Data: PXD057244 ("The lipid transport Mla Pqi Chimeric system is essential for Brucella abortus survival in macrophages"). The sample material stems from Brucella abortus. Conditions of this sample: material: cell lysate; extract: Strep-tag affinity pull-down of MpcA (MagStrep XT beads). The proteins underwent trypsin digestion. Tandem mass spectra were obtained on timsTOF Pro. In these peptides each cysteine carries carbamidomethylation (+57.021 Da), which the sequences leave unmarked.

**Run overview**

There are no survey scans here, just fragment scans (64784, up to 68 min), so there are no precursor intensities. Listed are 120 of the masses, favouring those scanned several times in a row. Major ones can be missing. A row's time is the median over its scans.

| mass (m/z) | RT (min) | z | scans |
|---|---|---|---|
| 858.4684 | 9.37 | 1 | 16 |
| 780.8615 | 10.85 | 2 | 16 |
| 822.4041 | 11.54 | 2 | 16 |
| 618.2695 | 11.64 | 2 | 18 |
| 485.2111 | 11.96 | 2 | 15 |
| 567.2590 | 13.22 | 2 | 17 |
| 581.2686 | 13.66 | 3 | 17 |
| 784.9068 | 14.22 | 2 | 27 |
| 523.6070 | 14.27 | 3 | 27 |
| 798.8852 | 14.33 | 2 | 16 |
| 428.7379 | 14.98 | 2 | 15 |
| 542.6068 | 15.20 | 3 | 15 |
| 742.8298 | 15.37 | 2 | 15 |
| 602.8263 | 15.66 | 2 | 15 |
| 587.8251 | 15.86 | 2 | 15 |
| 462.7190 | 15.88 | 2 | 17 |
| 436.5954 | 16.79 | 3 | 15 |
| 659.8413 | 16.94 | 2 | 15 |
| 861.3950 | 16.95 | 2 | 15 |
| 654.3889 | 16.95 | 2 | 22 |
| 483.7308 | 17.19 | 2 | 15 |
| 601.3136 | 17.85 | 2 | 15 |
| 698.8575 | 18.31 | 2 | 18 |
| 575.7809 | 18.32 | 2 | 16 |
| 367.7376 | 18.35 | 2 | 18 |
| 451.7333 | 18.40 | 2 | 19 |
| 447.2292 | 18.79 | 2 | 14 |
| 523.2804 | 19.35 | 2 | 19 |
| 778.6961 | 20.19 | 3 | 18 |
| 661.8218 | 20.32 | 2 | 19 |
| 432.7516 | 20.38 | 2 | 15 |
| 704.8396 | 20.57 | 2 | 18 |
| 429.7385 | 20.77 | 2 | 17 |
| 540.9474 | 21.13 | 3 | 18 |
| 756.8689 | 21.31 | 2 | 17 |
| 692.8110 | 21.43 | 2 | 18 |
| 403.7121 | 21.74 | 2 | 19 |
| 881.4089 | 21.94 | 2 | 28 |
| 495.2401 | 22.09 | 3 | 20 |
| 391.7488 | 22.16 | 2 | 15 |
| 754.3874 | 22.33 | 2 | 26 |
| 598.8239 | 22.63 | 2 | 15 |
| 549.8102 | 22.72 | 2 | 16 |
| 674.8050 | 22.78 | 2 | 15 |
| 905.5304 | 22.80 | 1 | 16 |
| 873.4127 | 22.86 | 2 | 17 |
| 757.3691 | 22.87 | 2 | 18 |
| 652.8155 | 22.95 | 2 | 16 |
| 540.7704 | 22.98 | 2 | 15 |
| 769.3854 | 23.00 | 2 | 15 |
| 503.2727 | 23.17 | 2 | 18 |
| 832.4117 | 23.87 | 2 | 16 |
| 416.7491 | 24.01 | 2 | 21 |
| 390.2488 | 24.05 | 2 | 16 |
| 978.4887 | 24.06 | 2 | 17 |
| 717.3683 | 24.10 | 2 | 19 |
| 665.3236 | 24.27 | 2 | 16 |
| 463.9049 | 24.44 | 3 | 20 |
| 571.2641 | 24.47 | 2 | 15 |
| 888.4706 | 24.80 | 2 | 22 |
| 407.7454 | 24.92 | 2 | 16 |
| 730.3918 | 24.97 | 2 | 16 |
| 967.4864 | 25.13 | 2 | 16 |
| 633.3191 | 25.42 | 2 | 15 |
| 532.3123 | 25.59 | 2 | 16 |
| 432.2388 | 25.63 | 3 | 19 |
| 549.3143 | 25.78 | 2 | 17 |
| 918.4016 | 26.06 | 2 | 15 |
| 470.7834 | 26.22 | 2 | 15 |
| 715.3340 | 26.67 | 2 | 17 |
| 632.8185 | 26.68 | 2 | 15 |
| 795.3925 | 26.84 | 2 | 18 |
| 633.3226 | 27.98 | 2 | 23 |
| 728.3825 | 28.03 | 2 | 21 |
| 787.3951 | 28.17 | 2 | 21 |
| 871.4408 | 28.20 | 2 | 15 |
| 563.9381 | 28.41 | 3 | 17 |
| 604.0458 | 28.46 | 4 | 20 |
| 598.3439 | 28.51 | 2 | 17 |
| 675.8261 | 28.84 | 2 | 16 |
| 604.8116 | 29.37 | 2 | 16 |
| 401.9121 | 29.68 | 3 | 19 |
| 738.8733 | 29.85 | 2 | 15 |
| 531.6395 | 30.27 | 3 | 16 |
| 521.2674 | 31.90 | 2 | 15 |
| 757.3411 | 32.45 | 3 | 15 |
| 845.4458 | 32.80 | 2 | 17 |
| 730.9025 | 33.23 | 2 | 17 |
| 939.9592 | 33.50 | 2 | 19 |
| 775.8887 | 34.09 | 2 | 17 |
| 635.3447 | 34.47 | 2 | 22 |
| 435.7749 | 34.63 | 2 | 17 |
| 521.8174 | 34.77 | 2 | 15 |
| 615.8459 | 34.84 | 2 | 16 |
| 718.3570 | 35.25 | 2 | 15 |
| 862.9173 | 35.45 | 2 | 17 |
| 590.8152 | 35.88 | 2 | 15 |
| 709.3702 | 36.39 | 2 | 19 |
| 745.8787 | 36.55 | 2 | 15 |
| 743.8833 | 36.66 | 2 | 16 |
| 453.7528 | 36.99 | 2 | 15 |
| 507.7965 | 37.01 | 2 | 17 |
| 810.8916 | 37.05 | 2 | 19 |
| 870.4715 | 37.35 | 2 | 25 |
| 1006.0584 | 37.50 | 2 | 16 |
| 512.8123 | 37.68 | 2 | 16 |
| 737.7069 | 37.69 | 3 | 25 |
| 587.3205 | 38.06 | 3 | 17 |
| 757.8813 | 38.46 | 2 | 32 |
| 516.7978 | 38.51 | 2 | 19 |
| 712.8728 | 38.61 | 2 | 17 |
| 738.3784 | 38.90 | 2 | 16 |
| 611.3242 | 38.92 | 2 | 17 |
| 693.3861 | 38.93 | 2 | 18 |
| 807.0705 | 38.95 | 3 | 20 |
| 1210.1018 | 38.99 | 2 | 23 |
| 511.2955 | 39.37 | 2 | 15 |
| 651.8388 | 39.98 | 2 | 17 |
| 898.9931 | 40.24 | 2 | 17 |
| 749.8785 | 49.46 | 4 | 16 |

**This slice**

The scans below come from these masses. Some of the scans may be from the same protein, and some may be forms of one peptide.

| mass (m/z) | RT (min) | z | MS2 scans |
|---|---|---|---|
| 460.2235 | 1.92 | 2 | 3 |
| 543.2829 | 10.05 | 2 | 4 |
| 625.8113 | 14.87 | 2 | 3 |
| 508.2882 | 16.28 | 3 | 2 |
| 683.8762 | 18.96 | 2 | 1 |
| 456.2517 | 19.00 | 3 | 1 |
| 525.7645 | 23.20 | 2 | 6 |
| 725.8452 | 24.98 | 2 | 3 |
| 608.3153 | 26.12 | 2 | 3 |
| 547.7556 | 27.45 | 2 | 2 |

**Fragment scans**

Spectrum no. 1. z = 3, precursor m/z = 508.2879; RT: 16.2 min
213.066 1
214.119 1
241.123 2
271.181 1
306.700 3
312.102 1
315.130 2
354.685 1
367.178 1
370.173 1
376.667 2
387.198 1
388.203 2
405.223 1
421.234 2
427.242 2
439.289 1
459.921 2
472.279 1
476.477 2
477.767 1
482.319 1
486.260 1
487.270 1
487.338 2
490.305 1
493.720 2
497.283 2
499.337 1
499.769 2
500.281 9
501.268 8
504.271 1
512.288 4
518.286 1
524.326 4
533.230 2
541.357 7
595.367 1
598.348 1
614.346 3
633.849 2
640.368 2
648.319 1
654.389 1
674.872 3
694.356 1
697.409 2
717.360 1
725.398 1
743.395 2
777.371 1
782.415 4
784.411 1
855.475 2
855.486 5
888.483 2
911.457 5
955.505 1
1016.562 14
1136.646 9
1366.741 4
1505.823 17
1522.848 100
Likeliest peptide: RTEIPAGGEAPIRR
Conf.: 99%
Protein: UvrABC system protein B (uvrB, Q57C02)
Interpreted peaks: 541.357: y4+, 271.181: y4++, 306.700: y5++, 855.475: y8+, 512.288: y10++, 1136.646: y11+, 1366.741: y13+, 387.198: b3+, 500.281: b4+, 725.398: b7+, 782.415: b8+, 911.457: b9+, 674.872: b13++, 524.326: y4-NH3+, 595.367: y5-NH3+, 370.173: b3-NH3+, 354.685: b7-NH3++, 1522.848: parent+, 315.130: internal AGGE

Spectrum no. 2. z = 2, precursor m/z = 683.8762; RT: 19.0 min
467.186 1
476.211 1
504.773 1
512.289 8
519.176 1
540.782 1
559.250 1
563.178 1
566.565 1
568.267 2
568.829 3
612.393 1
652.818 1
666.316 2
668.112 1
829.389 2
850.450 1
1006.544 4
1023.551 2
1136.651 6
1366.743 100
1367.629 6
Likeliest peptide: TEIPAGGEAPIRR
Conf.: 90%
Protein: UvrABC system protein B (uvrB, Q57C02)
Interpreted peaks: 612.393: y5+, 512.289: y10++, 1136.651: y11+, 568.829: y11++, 1006.544: y10-NH3+, 1366.743: parent+

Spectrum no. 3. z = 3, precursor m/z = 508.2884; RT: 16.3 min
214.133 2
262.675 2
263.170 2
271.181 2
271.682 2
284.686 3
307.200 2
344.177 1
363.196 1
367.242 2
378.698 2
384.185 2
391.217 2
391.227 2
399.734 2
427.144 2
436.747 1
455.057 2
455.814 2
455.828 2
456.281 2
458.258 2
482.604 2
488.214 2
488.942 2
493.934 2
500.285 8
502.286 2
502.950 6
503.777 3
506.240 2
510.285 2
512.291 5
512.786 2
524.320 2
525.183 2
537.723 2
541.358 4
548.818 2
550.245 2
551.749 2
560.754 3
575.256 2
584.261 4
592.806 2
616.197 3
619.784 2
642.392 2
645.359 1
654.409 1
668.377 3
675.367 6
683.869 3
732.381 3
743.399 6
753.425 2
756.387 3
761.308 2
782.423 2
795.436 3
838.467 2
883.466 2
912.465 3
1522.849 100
Same precursor as scan 1 and at about the same time. The peaks in common include scan 1's b4+, b8+, y4+, y4++ and y10++.
Likeliest peptide: RTEIPAGGEAPIRR
Conf.: 90%
Protein: UvrABC system protein B (uvrB, Q57C02)
Interpreted peaks: 541.358: y4+, 271.181: y4++, 399.734: y7++, 512.291: y10++, 683.869: y13++, 500.285: b4+, 668.377: b6+, 363.196: b7++, 782.423: b8+, 524.320: y4-NH3+, 391.217: y7-NH3++, 838.467: y8-NH3+, 503.777: y10-NH3++, 675.367: y13-NH3++, 502.286: parent-H2O+++, 1522.849: parent+

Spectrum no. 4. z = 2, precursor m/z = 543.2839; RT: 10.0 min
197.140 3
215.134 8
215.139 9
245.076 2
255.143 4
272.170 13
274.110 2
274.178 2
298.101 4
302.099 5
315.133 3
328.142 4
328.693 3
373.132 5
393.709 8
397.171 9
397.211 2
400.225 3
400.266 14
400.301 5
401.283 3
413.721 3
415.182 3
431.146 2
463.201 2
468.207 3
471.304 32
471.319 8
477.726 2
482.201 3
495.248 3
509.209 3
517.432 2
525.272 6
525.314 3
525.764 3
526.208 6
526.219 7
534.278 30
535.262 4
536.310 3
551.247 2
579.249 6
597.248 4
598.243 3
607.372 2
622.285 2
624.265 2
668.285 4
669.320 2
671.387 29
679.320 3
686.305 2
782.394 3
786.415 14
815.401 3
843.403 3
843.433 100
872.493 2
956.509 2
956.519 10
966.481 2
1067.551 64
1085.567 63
Likeliest peptide: EIGDEAAKPR
Conf.: 99%
Protein: UvrABC system protein B (uvrB, Q57C02)
Interpreted peaks: 272.170: y2+, 400.266: y3+, 471.304: y4+, 671.387: y6+, 786.415: y7+, 393.709: y7++, 843.433: y8+, 956.519: y9+, 415.182: b4+, 686.305: b7+, 255.143: y2-NH3+, 525.314: y5-NH3+, 397.171: b4-H2O+, 526.219: b5-H2O+, 597.248: b6-H2O+, 668.285: b7-H2O+, 215.139: a2+, 534.278: parent-H2O++, 1085.567: parent+, 245.076: internal DE, 302.099: internal GDE

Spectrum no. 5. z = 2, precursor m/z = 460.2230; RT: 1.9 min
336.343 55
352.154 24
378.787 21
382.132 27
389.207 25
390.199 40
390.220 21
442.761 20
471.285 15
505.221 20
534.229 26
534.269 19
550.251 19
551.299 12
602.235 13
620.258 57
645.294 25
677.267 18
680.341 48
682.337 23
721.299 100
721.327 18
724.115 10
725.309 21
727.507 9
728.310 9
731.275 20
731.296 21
Likeliest peptide: VVTDDEGGK
Conf.: 99%
Protein: UvrABC system protein B (uvrB, Q57C02)
Interpreted peaks: 390.199: y4+, 505.221: y5+, 620.258: y6+, 721.299: y7+, 602.235: y6-H2O+, 352.154: y7-H2O++

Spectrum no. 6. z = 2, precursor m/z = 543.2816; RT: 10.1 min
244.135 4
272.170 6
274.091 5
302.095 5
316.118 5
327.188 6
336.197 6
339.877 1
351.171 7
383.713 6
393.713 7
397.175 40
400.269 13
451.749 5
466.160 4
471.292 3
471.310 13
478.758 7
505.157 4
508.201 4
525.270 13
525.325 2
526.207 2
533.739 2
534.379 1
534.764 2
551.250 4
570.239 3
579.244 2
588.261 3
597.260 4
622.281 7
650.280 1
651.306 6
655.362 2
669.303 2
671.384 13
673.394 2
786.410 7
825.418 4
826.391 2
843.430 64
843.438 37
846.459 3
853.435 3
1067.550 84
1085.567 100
Same precursor as scan 4 and at about the same time. Shared peaks include that scan's y2+, y3+, y4+, y6+, y7+, y7++ and y8+.
Likeliest peptide: EIGDEAAKPR
Conf.: 99%
Protein: UvrABC system protein B (uvrB, Q57C02)
Interpreted peaks: 272.170: y2+, 400.269: y3+, 471.310: y4+, 671.384: y6+, 336.197: y6++, 786.410: y7+, 393.713: y7++, 843.430: y8+, 478.758: y9++, 525.325: y5-NH3+, 327.188: y6-H2O++, 825.418: y8-H2O+, 826.391: y8-NH3+, 397.175: b4-H2O+, 526.207: b5-H2O+, 597.260: b6-H2O+, 534.764: parent-NH3++

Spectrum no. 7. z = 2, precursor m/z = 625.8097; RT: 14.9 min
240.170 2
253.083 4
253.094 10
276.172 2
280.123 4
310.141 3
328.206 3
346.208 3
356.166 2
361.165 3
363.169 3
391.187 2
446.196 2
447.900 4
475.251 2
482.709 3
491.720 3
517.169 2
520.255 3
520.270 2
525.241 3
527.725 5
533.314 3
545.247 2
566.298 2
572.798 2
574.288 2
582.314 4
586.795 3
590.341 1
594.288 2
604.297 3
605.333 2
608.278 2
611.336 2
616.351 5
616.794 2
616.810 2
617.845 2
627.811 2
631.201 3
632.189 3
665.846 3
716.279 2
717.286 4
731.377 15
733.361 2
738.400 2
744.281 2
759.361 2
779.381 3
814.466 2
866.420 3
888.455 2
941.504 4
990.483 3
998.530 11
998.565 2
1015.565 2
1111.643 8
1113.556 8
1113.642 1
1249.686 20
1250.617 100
Likeliest peptide: HDGPLPTAAESR
Conf.: 90%
Protein: UvrABC system protein B (uvrB, Q57C02)
Interpreted peaks: 391.187: y3+, 731.377: y7+, 941.504: y9+, 998.530: y10+, 1113.556: y11+, 253.094: b2+, 520.255: b5+, 616.810: parent-H2O++, 1250.617: parent+

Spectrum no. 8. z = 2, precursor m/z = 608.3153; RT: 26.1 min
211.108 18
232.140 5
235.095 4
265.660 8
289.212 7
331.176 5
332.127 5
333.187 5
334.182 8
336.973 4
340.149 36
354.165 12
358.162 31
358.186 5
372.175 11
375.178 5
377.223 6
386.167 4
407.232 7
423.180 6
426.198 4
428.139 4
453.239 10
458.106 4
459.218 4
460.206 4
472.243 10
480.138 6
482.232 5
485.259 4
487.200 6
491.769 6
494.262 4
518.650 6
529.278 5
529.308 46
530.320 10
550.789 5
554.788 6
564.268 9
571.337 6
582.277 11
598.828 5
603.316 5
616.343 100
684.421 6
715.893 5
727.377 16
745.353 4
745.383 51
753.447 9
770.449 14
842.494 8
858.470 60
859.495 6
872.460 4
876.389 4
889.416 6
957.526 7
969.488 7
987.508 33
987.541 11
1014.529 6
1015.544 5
Likeliest peptide: EVELESPVTGR
Conf.: 99%
Protein: UvrABC system protein B (uvrB, Q57C02)
Interpreted peaks: 232.140: y2+, 333.187: y3+, 529.308: y5+, 616.343: y6+, 745.383: y7+, 858.470: y8+, 987.508: y9+, 494.262: y9++, 358.162: b3+, 727.377: y7-H2O+, 969.488: y9-H2O+, 485.259: y9-H2O++, 211.108: b2-H2O+, 340.149: b3-H2O+, 453.239: b4-H2O+, 582.277: b5-H2O+, 354.165: internal ELE-H2O, 372.175: internal ELE

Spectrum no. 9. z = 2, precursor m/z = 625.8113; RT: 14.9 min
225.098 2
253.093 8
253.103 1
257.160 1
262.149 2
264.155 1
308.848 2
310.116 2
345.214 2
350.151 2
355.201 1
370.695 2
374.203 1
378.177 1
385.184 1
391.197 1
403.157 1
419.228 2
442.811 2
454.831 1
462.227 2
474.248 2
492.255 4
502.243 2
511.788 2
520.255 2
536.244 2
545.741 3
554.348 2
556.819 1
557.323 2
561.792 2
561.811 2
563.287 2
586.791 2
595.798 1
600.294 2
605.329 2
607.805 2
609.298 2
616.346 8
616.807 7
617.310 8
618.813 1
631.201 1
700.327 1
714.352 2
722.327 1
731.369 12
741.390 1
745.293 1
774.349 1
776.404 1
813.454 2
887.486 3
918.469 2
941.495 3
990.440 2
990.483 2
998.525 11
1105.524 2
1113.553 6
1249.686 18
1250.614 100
The same precursor as scan 7 and at about the same time. The peaks in common include that scan's b2+, b5+, y3+, y7+, y9+, y10+ and y11+.
Likeliest peptide: HDGPLPTAAESR
Conf.: 99%
Protein: UvrABC system protein B (uvrB, Q57C02)
Interpreted peaks: 262.149: y2+, 391.197: y3+, 462.227: y4+, 731.369: y7+, 941.495: y9+, 998.525: y10+, 1113.553: y11+, 253.093: b2+, 310.116: b3+, 520.255: b5+, 617.310: b6+, 714.352: y7-NH3+, 502.243: b5-H2O+, 700.327: b7-H2O+, 225.098: a2+, 492.255: a5+, 616.807: parent-H2O++, 1250.614: parent+

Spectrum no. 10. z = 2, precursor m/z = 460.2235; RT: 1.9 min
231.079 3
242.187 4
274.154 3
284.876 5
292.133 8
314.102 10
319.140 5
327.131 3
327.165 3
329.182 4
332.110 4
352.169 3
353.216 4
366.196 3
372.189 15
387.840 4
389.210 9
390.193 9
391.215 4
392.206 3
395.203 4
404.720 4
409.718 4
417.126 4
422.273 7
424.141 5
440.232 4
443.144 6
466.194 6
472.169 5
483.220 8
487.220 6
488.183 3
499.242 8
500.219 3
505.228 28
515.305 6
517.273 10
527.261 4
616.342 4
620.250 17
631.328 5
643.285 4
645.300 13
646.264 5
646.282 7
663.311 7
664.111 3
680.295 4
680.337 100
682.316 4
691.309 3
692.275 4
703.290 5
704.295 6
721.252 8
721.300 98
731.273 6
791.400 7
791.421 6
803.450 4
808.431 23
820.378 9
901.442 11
Same precursor as scan 5 and at about the same time. Recurring here: that scan's y4+, y5+, y6+ and y7+.
Likeliest peptide: VVTDDEGGK
Conf.: 99%
Protein: UvrABC system protein B (uvrB, Q57C02)
Interpreted peaks: 390.193: y4+, 505.228: y5+, 620.250: y6+, 721.300: y7+, 820.378: y8+, 372.189: y4-H2O+, 487.220: y5-H2O+, 703.290: y7-H2O+, 332.110: internal TDD, 417.126: internal DDEG

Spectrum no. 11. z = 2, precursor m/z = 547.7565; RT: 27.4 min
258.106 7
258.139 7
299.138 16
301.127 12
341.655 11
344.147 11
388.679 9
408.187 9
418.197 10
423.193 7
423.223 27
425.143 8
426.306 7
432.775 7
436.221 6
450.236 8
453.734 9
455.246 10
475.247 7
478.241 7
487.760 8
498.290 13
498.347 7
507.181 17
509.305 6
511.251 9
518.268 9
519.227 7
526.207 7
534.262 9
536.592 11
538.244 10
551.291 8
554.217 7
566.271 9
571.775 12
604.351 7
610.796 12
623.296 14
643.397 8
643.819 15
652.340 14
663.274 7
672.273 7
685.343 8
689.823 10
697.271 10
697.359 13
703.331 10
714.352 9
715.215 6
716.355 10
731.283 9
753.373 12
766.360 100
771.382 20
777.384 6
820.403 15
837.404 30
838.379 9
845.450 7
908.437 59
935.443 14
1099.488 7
Likeliest peptide: DAAADLDFEK
Conf.: 99%
Protein: UvrABC system protein B (uvrB, Q57C02)
Interpreted peaks: 423.223: y3+, 538.244: y4+, 766.360: y6+, 837.404: y7+, 908.437: y8+, 258.106: b3+, 672.273: b7+, 344.147: internal DLD

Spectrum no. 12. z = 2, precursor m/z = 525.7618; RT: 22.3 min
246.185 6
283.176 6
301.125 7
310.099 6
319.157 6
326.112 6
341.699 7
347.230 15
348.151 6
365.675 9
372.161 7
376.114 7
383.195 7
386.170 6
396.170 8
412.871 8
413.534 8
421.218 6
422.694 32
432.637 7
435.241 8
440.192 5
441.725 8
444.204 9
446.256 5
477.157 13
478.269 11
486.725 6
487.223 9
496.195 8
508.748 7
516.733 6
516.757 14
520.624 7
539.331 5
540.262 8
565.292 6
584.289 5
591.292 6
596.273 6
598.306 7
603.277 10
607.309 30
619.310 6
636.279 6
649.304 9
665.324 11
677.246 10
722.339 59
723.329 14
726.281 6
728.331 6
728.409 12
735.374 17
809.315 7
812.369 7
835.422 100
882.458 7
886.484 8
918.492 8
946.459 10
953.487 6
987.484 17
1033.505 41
Likeliest peptide: NTLDEMTVK
Conf.: 99%
Protein: UvrABC system protein B (uvrB, Q57C02)
Interpreted peaks: 246.185: y2+, 347.230: y3+, 478.269: y4+, 607.309: y5+, 722.339: y6+, 835.422: y7+, 444.204: b4+, 516.757: parent-H2O++

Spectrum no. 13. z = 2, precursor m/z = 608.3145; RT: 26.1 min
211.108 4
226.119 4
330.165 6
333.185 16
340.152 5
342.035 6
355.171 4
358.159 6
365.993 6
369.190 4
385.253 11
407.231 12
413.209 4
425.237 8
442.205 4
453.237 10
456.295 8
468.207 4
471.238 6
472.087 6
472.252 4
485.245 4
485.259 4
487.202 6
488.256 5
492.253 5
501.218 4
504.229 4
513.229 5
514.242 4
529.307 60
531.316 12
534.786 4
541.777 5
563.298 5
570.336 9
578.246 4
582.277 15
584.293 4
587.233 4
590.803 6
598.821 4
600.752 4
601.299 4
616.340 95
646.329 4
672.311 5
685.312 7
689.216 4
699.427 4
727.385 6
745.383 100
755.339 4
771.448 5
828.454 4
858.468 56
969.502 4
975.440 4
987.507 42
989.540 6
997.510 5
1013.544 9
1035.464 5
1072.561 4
Same precursor as scan 8 and at about the same time. Recurring here: that scan's b3+, y3+, y5+, y6+, y7+, y8+ and y9+.
Likeliest peptide: EVELESPVTGR
Conf.: 99%
Protein: UvrABC system protein B (uvrB, Q57C02)
Interpreted peaks: 333.185: y3+, 529.307: y5+, 616.340: y6+, 745.383: y7+, 858.468: y8+, 987.507: y9+, 358.159: b3+, 471.238: b4+, 969.502: y9-H2O+, 485.259: y9-H2O++, 534.786: y10-H2O++, 211.108: b2-H2O+, 340.152: b3-H2O+, 453.237: b4-H2O+, 582.277: b5-H2O+, 330.165: a3+

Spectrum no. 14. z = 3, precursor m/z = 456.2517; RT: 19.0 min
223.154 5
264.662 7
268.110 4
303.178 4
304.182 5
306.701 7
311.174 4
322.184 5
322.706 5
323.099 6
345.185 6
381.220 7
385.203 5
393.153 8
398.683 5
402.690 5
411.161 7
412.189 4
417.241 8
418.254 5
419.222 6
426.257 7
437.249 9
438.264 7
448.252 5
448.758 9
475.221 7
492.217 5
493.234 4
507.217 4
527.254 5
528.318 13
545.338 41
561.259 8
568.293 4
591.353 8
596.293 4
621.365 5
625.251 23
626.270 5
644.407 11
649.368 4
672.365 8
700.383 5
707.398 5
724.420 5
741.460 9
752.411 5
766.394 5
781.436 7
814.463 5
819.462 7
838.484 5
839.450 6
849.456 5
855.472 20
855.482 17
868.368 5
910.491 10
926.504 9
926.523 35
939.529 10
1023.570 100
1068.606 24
Likeliest peptide: TEIPAGGEAPIRR
Conf.: 90%
Protein: UvrABC system protein B (uvrB, Q57C02)
Interpreted peaks: 306.701: y5++, 855.482: y8+, 926.523: y9+, 1023.570: y10+, 724.420: y6-NH3+, 781.436: y7-NH3+

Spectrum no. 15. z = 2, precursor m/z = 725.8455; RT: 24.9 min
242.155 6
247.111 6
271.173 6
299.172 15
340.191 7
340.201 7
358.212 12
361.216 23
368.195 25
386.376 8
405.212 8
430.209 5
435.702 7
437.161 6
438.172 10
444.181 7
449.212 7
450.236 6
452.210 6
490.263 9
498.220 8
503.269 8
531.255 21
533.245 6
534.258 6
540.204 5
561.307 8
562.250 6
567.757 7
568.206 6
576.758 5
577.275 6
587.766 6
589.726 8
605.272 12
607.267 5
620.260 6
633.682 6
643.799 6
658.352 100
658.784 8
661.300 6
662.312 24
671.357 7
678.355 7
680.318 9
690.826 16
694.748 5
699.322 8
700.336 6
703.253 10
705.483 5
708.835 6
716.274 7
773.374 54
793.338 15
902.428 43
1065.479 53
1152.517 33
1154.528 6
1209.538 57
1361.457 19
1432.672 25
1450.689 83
Likeliest peptide: AGIGSYEDPAEVSR
Conf.: 99%
Protein: UvrABC system protein B (uvrB, Q57C02)
Interpreted peaks: 361.216: y3+, 490.263: y4+, 561.307: y5+, 658.352: y6+, 773.374: y7+, 902.428: y8+, 1065.479: y9+, 533.245: y9++, 1152.517: y10+, 576.758: y10++, 1209.538: y11+, 605.272: y11++, 242.155: b3+, 299.172: b4+, 793.338: b8+, 567.757: y10-H2O++, 368.195: b5-H2O+, 531.255: b6-H2O+, 1450.689: parent+

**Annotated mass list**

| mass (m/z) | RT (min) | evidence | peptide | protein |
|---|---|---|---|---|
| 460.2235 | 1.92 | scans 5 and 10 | VVTDDEGGK | uvrB |
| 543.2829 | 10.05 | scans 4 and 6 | EIGDEAAKPR | uvrB |
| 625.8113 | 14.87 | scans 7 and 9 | HDGPLPTAAESR | uvrB |
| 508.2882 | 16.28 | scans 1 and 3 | RTEIPAGGEAPIRR | uvrB |
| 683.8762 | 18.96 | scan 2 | TEIPAGGEAPIRR | uvrB |
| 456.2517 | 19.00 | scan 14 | TEIPAGGEAPIRR | uvrB |
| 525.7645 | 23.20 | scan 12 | NTLDEMTVK | uvrB |
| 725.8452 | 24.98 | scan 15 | AGIGSYEDPAEVSR | uvrB |
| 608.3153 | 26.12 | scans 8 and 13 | EVELESPVTGR | uvrB |
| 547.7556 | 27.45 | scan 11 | DAAADLDFEK | uvrB |

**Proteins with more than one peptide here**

- Scans 1, 2, 3, 4, 5, 6, 7, 8, 9, 10, 11, 12, 13, 14 and 15: 9 peptides of UvrABC system protein B (uvrB, Q57C02). These scans cover residues 42-51, 785-794, 820-830, 844-852, 874-885, 889-911 and 914-927 of its 940 residues.